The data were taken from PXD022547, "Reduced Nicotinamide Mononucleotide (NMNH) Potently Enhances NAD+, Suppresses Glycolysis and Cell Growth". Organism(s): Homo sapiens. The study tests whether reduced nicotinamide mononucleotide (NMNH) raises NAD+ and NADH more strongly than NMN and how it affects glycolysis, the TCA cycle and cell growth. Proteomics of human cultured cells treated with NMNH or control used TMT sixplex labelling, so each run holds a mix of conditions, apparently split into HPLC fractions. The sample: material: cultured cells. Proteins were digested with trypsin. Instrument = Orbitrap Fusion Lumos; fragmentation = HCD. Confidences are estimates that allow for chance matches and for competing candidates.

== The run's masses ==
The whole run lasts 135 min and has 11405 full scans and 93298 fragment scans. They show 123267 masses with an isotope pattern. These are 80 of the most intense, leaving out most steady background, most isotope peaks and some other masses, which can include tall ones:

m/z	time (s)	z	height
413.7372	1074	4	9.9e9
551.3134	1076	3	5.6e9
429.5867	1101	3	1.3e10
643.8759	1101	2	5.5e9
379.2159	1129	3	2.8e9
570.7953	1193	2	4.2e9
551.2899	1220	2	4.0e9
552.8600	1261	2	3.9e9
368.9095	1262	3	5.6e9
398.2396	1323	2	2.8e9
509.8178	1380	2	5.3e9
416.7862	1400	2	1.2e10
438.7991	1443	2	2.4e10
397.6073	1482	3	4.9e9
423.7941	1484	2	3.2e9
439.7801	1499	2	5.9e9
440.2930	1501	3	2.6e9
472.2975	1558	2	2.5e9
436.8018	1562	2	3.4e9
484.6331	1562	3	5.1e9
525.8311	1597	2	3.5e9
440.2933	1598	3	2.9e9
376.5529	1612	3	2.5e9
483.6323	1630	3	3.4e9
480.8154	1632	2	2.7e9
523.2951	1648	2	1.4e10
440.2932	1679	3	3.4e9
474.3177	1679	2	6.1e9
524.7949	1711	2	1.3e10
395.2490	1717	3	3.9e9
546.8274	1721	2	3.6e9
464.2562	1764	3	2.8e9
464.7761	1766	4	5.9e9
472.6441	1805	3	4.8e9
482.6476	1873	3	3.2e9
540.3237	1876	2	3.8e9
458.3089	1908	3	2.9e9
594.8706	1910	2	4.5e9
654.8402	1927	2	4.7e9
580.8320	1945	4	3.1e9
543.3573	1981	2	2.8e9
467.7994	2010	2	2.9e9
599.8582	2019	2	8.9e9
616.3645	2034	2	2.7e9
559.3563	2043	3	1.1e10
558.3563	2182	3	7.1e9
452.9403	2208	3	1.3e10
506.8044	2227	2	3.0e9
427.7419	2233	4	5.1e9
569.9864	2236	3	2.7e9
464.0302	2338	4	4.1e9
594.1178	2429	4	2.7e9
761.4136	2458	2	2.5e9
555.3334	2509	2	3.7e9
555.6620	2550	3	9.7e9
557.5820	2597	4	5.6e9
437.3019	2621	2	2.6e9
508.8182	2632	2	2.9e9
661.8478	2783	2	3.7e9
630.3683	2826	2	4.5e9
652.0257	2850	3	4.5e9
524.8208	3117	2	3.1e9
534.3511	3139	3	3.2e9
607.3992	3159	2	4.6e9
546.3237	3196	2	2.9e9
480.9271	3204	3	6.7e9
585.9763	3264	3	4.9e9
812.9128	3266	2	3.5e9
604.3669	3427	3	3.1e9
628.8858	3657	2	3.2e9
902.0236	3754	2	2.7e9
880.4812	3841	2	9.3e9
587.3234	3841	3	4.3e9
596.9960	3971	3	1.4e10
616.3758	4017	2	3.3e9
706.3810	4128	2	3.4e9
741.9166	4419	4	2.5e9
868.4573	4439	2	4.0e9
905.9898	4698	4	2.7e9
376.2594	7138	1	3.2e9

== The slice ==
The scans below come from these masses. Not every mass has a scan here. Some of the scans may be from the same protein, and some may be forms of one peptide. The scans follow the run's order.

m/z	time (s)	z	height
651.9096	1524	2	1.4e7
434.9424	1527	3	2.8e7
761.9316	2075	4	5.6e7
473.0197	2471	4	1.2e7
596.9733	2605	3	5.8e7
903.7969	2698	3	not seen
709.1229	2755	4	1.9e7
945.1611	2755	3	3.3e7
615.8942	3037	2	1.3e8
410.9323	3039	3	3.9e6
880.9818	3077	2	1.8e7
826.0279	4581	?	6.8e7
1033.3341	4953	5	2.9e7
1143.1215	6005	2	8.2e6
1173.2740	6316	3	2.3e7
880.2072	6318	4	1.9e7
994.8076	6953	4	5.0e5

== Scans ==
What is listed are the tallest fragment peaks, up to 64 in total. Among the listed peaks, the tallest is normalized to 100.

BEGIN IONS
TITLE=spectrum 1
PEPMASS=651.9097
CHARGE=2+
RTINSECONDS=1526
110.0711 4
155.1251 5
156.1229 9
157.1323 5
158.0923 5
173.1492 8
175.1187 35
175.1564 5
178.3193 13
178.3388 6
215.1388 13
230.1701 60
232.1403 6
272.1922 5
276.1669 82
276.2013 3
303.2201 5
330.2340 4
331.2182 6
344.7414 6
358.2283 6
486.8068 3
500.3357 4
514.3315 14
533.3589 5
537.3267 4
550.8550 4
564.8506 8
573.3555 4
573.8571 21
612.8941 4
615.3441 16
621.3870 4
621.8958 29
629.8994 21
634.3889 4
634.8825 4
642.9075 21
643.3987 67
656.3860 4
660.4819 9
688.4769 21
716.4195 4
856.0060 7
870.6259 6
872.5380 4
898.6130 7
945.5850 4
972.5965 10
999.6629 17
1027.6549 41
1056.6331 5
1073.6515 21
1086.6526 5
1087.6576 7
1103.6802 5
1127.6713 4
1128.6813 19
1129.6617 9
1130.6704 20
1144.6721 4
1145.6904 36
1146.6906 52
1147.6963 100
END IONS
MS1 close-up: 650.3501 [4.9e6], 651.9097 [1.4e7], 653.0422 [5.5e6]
First choice: (tmt)-TK(tmt)PLETR [good]
From: 3-ketodihydrosphingosine reductase (KDSR, Q06136)
Ion assignments: 158.09: y1-NH3; 175.12: y1; 230.17: intact tag; 276.17: y2; 303.22: a1; 331.22: b1; 486.81: y6 2+; 514.33: b5 2+; 564.85: b6 2+; 615.34: y5; 642.91: precursor-H2O 2+; 643.40: precursor-NH3 2+; 660.48: a2; 688.48: b2; 898.61: b4; 972.60: y6; 999.66: a5; 1027.65: b5

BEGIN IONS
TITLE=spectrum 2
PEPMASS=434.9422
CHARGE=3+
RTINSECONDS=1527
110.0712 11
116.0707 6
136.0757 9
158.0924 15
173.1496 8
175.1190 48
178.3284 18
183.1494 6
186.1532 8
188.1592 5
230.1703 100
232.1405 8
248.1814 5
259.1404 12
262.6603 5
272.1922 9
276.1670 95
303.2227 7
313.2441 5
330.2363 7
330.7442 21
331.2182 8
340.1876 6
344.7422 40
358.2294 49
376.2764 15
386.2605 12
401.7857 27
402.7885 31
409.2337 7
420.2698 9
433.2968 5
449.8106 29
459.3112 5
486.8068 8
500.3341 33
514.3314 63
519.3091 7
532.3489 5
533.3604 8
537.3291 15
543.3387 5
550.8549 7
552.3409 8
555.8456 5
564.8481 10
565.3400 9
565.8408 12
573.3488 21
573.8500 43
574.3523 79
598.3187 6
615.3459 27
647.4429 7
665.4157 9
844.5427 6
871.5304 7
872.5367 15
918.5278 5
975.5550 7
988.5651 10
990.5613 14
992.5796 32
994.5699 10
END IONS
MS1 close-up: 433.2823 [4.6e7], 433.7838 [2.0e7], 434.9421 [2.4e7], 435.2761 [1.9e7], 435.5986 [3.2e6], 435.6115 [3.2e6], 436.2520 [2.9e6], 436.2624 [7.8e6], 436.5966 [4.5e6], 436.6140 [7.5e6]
Same neutral mass as scan 1, at another charge and at about the same time. The peaks in common include that scan's b1, b5 2+, y1, y2, y5 and y6 2+.
First choice: (tmt)-TK(tmt)PLETR [firm]
From: 3-ketodihydrosphingosine reductase (KDSR, Q06136)
Ion assignments: 158.09: y1-NH3; 175.12: y1; 230.17: intact tag; 259.14: y2-NH3; 276.17: y2; 303.22: a1; 331.22: b1; 340.19: internal PLE; 344.74: b2 2+; 449.81: b4 2+; 486.81: y6 2+; 514.33: b5 2+; 555.85: b6-H2O 2+; 598.32: y5-NH3; 615.35: y5

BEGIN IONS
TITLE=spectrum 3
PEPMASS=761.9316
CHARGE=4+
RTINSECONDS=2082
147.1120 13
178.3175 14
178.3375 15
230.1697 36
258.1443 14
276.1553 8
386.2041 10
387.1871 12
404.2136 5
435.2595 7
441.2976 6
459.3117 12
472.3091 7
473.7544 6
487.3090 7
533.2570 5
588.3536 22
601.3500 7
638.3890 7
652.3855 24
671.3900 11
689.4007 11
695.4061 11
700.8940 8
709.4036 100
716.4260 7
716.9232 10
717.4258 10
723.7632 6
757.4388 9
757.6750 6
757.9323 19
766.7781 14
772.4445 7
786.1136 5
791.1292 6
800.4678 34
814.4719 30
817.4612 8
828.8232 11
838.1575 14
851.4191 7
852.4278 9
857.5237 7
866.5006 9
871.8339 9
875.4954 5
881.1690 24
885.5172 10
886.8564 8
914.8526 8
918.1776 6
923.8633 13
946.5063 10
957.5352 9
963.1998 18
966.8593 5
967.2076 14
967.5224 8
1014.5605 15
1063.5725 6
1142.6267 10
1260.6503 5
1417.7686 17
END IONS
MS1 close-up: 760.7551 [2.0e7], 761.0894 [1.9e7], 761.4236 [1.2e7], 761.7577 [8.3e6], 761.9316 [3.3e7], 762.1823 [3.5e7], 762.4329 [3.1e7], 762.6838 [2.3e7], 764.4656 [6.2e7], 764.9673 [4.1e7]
First choice: not identified

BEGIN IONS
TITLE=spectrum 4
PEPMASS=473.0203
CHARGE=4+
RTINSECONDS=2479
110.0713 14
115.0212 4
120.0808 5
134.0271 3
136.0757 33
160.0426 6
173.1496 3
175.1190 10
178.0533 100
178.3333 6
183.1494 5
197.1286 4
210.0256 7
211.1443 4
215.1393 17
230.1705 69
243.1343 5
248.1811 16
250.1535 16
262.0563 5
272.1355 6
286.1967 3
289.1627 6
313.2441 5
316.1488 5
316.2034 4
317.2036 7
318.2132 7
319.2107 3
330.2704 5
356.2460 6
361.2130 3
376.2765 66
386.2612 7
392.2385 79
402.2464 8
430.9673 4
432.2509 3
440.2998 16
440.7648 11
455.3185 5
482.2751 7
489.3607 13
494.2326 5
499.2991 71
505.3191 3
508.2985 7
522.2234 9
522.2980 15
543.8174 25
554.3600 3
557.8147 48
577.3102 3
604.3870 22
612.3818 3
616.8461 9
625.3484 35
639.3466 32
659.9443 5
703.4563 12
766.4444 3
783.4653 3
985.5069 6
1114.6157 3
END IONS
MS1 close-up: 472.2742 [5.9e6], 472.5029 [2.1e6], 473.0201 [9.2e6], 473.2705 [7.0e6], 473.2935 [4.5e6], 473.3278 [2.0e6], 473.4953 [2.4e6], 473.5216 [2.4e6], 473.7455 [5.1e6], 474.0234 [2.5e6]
First choice: (tmt)-KGRPDPYAYIPLNR [tentative] or K(tmt)GRPDPYAYIPLNR [tentative]
From: RRP12-like protein (RRP12, Q5JTH9)
Ion assignments for the first candidate: 136.08: imm(Y); 175.12: y1; 230.17: intact tag; 250.15: y4 2+; 272.14: y2-NH3; 286.20: b3 2+; 289.16: y2; 330.27: a1; 392.24: b5 2+; 402.25: y3; 432.25: b6-NH3 2+; 440.76: b6 2+; 482.28: y4-NH3; 499.30: y4; 522.30: b7 2+; 554.36: b3-NH3; 557.81: b8 2+; 612.38: y5; 639.35: b9 2+; 766.44: b5-NH3; 783.47: b5; 1114.62: b8

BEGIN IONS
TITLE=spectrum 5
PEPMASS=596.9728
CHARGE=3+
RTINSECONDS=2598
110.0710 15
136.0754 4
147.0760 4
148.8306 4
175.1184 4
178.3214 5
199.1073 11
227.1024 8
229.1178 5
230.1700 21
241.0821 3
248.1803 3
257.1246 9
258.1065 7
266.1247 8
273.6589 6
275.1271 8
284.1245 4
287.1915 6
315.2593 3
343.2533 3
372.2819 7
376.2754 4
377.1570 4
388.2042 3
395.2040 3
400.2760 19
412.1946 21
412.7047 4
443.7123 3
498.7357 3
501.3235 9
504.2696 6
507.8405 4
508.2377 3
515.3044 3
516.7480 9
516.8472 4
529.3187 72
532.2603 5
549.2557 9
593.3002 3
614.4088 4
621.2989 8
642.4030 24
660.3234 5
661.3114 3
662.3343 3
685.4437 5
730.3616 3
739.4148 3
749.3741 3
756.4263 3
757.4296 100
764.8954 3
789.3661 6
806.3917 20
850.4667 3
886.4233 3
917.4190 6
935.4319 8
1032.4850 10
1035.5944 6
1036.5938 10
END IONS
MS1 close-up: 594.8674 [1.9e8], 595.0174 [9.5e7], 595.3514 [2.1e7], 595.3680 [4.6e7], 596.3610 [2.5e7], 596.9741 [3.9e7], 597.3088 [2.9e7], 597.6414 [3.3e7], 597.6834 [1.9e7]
First choice: (tmt)-GLELDPEGSLHHQQ [firm]
From: Integrin alpha-5 (ITGA5, P08648)
Ion assignments: 110.07: imm(H); 147.08: y1; 199.11: internal PE-CO; 227.10: internal PE; 229.12: internal LD; 230.17: intact tag; 257.12: y2-H2O; 258.11: y2-NH3; 266.12: internal HQ; 275.13: y4 2+; 284.12: internal PEG; 287.19: b1; 372.28: a2; 395.20: internal GSLH; 400.28: b2; 412.19: y3; 501.32: a3; 508.24: y9-NH3 2+; 516.75: y9 2+; 529.32: b3; 549.26: y4; 614.41: a4; 621.30: internal PEGSLH; 642.40: b4; 662.33: y5; 739.41: b5-H2O; 749.37: y6; 757.43: b5; 789.37: y7-NH3; 806.39: y7; 917.42: y8-H2O; 935.43: y8; 1032.49: y9

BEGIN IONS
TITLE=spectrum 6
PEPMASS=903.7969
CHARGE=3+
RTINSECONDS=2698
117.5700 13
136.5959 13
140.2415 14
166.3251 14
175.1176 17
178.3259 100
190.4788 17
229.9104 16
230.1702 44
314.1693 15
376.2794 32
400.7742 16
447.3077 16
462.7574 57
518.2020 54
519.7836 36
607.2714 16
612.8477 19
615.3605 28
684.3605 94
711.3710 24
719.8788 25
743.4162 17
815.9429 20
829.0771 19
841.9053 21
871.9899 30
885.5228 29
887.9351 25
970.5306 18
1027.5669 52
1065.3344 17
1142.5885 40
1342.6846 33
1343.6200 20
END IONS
First choice: (tmt)-RPTPQDNLTDAEN(deam)GNIQLQAQR [good]
From: E3 ubiquitin-protein ligase NEDD4 (NEDD4, P46934)
Ion assignments: 175.12: y1; 230.17: intact tag; 462.76: b6 2+; 519.78: b7 2+; 615.36: y5; 684.36: b10 2+; 711.37: b11-NH3 2+; 719.88: b11 2+; 743.42: y6; 841.91: b13 2+; 970.53: y8; 1027.57: y9; 1142.59: y10; 1342.68: y12

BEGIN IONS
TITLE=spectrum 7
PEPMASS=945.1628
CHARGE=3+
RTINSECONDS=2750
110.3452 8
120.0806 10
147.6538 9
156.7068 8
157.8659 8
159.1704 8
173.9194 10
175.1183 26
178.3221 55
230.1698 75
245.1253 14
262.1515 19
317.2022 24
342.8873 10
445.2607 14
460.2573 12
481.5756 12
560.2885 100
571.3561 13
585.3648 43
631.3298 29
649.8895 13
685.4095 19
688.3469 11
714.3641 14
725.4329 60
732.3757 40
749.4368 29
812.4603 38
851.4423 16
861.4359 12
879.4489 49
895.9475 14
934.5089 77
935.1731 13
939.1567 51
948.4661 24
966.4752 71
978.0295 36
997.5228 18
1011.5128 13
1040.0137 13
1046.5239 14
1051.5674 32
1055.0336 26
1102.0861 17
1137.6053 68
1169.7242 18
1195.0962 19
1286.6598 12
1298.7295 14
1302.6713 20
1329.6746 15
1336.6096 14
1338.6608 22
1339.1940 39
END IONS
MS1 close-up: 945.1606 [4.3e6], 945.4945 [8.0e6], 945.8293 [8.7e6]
First choice: (tmt)-SQDATFSPGSEQAEK(tmt)SPGPIVSR [firm]
From: Zinc finger C3HC-type protein 1 (ZC3HC1, Q86WB0)
Ion assignments: 120.08: imm(F); 175.12: y1; 230.17: intact tag; 245.13: y2-NH3; 262.15: y2; 317.20: b1; 445.26: b2; 560.29: b3; 571.36: y5; 585.36: y9 2+; 631.33: b4; 649.89: y10 2+; 685.41: y11 2+; 714.36: b5-H2O; 725.43: y7; 732.38: b5; 749.44: y12 2+; 812.46: y8; 851.44: a6; 861.44: b6-H2O; 879.45: b6; 934.51: y16 2+; 939.16: precursor-H2O 3+; 948.47: b7-H2O; 966.48: b7; 978.03: y17 2+; 1011.51: b15 2+; 1046.52: b16-NH3 2+; 1051.57: y18 2+; 1055.03: b16 2+; 1102.09: y19 2+; 1137.61: y20 2+; 1169.72: y9; 1286.66: b21 2+; 1336.61: b11

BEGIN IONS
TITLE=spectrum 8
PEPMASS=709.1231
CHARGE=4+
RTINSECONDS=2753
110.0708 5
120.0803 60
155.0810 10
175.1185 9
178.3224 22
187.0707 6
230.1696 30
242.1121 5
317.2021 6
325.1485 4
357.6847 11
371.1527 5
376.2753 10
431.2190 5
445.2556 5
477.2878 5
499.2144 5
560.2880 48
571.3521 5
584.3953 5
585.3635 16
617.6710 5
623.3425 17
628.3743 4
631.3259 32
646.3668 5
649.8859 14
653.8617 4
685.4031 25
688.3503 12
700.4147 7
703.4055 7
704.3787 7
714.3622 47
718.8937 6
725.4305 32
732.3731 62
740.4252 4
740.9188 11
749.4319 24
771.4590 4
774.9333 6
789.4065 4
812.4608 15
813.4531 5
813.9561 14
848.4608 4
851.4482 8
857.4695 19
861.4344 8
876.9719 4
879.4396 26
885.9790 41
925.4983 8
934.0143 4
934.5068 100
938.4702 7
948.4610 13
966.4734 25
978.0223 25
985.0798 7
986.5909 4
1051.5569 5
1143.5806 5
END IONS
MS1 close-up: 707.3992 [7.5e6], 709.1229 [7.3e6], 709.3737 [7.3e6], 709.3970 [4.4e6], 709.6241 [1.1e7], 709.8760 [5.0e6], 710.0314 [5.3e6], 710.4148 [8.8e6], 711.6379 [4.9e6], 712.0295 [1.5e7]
The same neutral mass as scan 7, in a different charge state and at about the same time. Recurring here: that scan's y8, y9 2+, y10 2+, y11 2+, y12 2+, y16 2+, y17 2+ and y18 2+.
First choice: (tmt)-SQDATFSPGSEQAEK(tmt)SPGPIVSR [firm]
From: Zinc finger C3HC-type protein 1 (ZC3HC1, Q86WB0)
Ion assignments: 120.08: imm(F); 155.08: internal PG; 175.12: y1; 187.07: internal DA; 230.17: intact tag; 242.11: internal SPG; 317.20: b1; 371.15: internal PGSE; 445.26: b2; 499.21: internal PGSEQ; 560.29: b3; 571.35: y5; 585.36: y9 2+; 623.34: y16 3+; 628.37: y6; 631.33: b4; 649.89: y10 2+; 685.40: y11 2+; 704.38: a5; 714.36: b5-H2O; 725.43: y7; 732.37: b5; 740.43: y12-H2O 2+; 740.92: y12-NH3 2+; 749.43: y12 2+; 812.46: y8; 813.96: y13 2+; 848.46: y14-H2O 2+; 851.45: a6; 857.47: y14 2+; 861.43: b6-H2O; 876.97: y15-H2O 2+; 879.44: b6; 885.98: y15 2+; 925.50: y16-H2O 2+; 934.51: y16 2+; 948.46: b7-H2O; 966.47: b7; 978.02: y17 2+; 1051.56: y18 2+

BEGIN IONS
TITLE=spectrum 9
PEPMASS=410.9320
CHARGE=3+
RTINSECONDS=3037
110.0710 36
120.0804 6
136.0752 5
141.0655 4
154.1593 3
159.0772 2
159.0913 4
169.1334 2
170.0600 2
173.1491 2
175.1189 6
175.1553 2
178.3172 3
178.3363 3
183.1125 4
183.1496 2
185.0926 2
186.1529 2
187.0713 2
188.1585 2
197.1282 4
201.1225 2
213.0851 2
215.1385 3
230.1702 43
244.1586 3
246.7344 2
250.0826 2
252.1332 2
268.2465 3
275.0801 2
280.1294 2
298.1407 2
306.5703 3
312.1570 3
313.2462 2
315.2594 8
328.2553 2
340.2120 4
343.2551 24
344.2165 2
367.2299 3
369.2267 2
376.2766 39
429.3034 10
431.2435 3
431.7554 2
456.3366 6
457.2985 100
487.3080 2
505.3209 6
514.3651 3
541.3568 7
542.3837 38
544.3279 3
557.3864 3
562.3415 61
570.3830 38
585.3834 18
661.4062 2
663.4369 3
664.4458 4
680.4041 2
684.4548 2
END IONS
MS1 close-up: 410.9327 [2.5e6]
First choice: (tmt)-LNLVGEK(tmt) [firm]
From: Translation machinery-associated protein 16 (TMA16, Q96EY4)
Ion assignments: 159.08: internal GE-CO; 187.07: internal GE; 230.17: intact tag; 244.16: y2-H2O 2+; 315.26: a1; 343.26: b1; 376.28: y1; 429.30: a2; 457.30: b2; 487.31: y2-H2O; 505.32: y2; 542.38: a3; 544.33: y3-H2O; 562.34: y3; 570.38: b3; 661.41: y4

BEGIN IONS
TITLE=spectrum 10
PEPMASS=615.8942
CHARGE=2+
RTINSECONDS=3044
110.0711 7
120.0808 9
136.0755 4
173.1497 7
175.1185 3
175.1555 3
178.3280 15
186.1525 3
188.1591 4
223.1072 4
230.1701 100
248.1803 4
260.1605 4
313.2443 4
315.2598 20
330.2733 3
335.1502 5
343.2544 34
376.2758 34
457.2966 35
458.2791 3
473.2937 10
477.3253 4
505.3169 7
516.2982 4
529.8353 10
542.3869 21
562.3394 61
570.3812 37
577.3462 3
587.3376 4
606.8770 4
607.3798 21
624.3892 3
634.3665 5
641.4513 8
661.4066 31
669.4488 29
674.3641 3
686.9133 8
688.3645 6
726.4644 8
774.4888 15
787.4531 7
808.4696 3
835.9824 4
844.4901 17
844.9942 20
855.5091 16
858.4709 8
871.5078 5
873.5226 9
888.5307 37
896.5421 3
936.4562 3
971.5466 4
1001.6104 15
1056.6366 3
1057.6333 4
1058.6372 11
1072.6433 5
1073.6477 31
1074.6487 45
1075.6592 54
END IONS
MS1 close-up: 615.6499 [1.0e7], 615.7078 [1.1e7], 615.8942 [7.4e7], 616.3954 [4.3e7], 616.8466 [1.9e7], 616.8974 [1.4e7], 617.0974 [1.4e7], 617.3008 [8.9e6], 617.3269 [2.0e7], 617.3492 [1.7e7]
Same neutral mass as scan 9, at another charge and at about the same time. Shared peaks include scan 9's b1, b2, b3, y1, y2, y3 and y4.
First choice: (tmt)-LNLVGEK(tmt) [firm]
From: Translation machinery-associated protein 16 (TMA16, Q96EY4)
Ion assignments: 230.17: intact tag; 315.26: a1; 343.25: b1; 376.28: y1; 457.30: b2; 505.32: y2; 542.39: a3; 562.34: y3; 570.38: b3; 607.38: precursor-NH3 2+; 641.45: a4; 661.41: y4; 669.45: b4; 726.46: b5; 774.49: y5; 855.51: b6; 871.51: y6-NH3; 888.53: y6

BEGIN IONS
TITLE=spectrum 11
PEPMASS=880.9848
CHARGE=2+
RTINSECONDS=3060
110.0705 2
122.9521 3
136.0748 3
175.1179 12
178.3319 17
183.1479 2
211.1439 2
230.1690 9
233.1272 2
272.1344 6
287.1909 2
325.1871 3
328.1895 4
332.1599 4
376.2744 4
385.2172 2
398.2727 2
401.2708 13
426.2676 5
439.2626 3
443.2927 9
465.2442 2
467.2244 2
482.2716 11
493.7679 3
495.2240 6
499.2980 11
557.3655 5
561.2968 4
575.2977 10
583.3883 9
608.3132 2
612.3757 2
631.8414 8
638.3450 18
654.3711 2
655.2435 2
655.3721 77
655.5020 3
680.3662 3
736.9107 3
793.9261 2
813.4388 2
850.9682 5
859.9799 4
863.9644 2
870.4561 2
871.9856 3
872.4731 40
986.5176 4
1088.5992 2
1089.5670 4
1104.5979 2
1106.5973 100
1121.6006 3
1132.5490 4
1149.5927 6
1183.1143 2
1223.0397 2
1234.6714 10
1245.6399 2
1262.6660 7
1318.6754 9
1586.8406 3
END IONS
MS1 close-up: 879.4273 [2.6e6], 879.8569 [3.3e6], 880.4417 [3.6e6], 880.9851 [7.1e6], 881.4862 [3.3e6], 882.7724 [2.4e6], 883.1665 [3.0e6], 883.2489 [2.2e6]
First choice: (tmt)-GRPDPYAYIPLNR [firm]
From: RRP12-like protein (RRP12, Q5JTH9)
Ion assignments: 136.07: imm(Y); 175.12: y1; 183.15: internal IP-CO; 211.14: internal IP; 230.17: intact tag; 272.13: y2-NH3; 287.19: b1; 325.19: internal PLN; 332.16: internal PYA; 385.22: y3-NH3; 426.27: b2-NH3; 443.29: b2; 482.27: y4-NH3; 493.77: b7 2+; 495.22: internal PYAY; 499.30: y4; 575.30: b8 2+; 612.38: y5; 631.84: b9 2+; 638.35: b4-NH3; 655.37: b4; 680.37: b10 2+; 736.91: b11 2+; 793.93: b12 2+; 871.99: precursor-H2O 2+; 872.47: precursor-NH3 2+; 986.52: b7; 1089.57: y9-NH3; 1106.60: y9; 1132.55: b8-NH3; 1149.59: b8; 1234.67: a9; 1245.64: b9-NH3; 1262.67: b9; 1318.68: y11; 1586.84: b12

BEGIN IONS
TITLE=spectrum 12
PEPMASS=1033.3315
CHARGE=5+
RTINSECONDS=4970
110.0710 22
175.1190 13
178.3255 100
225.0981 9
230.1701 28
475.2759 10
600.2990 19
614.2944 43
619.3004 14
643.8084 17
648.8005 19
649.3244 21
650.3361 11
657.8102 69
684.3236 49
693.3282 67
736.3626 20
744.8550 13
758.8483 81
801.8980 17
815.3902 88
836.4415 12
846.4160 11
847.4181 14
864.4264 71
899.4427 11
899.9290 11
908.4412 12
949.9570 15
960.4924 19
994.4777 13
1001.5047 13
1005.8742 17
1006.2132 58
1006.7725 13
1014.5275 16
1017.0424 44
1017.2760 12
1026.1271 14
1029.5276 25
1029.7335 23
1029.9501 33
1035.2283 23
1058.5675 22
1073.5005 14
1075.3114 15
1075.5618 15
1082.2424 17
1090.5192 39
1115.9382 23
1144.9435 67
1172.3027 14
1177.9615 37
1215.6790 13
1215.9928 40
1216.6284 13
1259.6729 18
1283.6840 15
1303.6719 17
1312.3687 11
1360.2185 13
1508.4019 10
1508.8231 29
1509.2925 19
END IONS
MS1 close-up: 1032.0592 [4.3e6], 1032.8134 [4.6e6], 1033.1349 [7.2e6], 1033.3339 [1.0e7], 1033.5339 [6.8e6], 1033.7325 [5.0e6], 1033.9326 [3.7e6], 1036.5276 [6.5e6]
First choice: no peptide assigned

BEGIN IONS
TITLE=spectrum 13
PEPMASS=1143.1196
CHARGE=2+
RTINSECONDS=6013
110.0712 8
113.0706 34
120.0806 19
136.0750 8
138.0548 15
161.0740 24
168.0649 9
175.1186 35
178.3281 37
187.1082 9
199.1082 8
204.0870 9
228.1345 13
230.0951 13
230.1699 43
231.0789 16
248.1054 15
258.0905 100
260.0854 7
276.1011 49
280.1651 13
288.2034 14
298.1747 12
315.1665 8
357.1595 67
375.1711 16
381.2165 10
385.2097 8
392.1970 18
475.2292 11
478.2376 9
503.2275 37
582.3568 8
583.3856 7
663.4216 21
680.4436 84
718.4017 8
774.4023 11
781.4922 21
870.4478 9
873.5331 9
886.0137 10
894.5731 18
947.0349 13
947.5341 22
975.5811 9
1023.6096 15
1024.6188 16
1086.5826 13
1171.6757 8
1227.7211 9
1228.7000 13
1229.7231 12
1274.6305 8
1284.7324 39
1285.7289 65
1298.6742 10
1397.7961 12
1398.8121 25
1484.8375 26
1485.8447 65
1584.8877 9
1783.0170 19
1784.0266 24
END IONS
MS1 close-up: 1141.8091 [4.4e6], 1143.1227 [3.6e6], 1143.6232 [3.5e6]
First choice: unknown

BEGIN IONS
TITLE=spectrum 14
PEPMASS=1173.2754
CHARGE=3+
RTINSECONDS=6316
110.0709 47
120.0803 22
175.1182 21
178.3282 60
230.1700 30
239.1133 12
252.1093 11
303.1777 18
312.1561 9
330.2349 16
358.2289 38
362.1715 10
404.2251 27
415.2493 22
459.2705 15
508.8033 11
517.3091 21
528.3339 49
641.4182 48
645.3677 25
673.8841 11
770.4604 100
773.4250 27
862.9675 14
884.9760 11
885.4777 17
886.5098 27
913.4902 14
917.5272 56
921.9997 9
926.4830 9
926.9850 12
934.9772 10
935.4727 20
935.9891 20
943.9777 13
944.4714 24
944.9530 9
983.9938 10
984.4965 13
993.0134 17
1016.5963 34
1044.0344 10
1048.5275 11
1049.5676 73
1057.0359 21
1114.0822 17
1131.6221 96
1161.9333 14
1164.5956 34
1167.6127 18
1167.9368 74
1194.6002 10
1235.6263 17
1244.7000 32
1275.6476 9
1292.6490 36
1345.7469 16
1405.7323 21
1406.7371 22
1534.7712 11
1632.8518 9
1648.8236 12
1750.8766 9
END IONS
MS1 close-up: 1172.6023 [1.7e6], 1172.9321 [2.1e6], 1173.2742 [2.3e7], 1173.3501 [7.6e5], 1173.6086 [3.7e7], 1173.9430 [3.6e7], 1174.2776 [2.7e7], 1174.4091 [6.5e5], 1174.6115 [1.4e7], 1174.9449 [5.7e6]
First choice: (tmt)-QGLLEFVDITATNHTNEIQDYLQQLTGAR [firm]
From: Glutaredoxin-1 (GLRX, P35754)
Ion assignments: 110.07: imm(H); 120.08: imm(F); 175.12: y1; 230.17: intact tag; 239.11: internal HT; 252.11: internal NH; 303.18: y3; 330.23: a1; 358.23: b1; 362.17: internal FVD; 404.23: y4; 415.25: b2; 517.31: y5; 528.33: b3; 641.42: b4; 645.37: y6; 770.46: b5; 773.43: y7; 884.98: b14 2+; 885.48: b14 2+ isotope; 886.51: y8; 917.53: b6; 926.48: b15-H2O 2+; 926.99: b15-NH3 2+; 943.98: y16 2+; 944.47: y16 2+ isotope; 983.99: b16-NH3 2+; 984.50: b16-NH3 2+ isotope; 1016.60: b7; 1048.53: b17-NH3 2+; 1049.57: y9; 1057.04: b17 2+; 1131.62: b8; 1164.60: y10; 1167.61: precursor-NH3 3+; 1244.70: b9; 1292.65: y11; 1345.75: b10; 1405.73: y12; 1406.74: y12 isotope; 1534.77: y13; 1648.82: y14

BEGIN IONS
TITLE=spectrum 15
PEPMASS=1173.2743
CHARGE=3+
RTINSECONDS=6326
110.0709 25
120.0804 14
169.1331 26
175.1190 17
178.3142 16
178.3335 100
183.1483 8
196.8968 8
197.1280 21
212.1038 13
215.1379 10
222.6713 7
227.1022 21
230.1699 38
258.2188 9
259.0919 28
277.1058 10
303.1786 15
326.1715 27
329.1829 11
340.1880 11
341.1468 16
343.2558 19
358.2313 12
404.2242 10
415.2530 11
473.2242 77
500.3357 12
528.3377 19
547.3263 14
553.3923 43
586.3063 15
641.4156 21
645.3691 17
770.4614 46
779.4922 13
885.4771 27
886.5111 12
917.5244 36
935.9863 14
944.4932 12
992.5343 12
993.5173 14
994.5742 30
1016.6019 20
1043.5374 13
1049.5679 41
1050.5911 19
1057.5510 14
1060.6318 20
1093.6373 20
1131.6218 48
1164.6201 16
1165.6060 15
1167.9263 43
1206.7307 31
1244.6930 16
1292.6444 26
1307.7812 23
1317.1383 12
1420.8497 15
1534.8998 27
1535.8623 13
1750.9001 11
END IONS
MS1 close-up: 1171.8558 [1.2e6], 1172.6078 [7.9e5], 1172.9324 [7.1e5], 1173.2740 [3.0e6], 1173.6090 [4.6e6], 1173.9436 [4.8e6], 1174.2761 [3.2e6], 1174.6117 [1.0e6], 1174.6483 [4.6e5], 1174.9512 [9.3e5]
The same precursor as scan 14 and at about the same time. Recurring here: scan 14's y1, y3, y4, y6, y8, y9, y10 and y11.
First choice: (tmt)-QGLLEFVDITATNHTNEIQDYLQQLTGAR [firm]
From: Glutaredoxin-1 (GLRX, P35754)
Ion assignments: 110.07: imm(H); 120.08: imm(F); 175.12: y1; 230.17: intact tag; 303.18: y3; 358.23: b1; 404.22: y4; 415.25: b2; 500.34: a3; 528.34: b3; 641.42: b4; 645.37: y6; 770.46: b5; 886.51: y8; 917.52: b6; 992.53: b16 2+; 1016.60: b7; 1049.57: y9; 1131.62: b8; 1164.62: y10; 1244.69: b9; 1292.64: y11; 1750.90: b14-H2O

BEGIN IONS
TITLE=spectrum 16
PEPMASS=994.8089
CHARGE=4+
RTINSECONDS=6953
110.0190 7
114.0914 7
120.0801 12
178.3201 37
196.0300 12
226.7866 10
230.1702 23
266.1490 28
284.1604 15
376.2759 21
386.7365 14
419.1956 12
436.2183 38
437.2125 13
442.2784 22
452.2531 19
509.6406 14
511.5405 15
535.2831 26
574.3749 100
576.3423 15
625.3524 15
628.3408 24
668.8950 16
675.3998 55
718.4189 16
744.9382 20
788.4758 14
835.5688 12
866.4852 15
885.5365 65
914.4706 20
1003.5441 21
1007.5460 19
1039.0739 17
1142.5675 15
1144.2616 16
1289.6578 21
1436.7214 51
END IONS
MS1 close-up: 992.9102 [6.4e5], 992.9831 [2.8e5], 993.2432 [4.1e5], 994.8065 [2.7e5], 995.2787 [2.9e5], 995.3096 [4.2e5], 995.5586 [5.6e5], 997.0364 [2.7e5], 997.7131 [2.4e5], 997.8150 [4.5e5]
First choice: unassigned

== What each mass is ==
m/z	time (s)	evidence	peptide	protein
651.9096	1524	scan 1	(tmt)-TK(tmt)PLETR	KDSR
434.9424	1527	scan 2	(tmt)-TK(tmt)PLETR	KDSR
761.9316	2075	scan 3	not assigned	-
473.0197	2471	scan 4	(tmt)-KGRPDPYAYIPLNR (site uncertain)	RRP12
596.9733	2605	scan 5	(tmt)-GLELDPEGSLHHQQ	ITGA5
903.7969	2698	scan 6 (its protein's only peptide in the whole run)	(tmt)-RPTPQDNLTDAEN(deam)GNIQLQAQR	NEDD4 (rests on one peptide)
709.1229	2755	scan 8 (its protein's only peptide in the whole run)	(tmt)-SQDATFSPGSEQAEK(tmt)SPGPIVSR	ZC3HC1 (rests on one peptide)
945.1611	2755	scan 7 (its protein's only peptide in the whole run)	(tmt)-SQDATFSPGSEQAEK(tmt)SPGPIVSR	ZC3HC1 (rests on one peptide)
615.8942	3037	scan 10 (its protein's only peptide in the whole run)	(tmt)-LNLVGEK(tmt)	TMA16 (rests on one peptide)
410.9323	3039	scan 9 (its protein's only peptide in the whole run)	(tmt)-LNLVGEK(tmt)	TMA16 (rests on one peptide)
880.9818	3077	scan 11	(tmt)-GRPDPYAYIPLNR	RRP12
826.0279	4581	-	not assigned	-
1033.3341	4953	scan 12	not assigned	-
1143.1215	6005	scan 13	not assigned	-
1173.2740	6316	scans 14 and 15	(tmt)-QGLLEFVDITATNHTNEIQDYLQQLTGAR	GLRX
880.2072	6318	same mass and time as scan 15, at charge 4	(tmt)-QGLLEFVDITATNHTNEIQDYLQQLTGAR	GLRX
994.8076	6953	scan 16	not assigned	-

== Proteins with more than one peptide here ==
- Scans 4 and 11: 2 peptides of RRP12-like protein (RRP12, Q5JTH9). These scans cover residues 1245-1258 of its 1297 residues.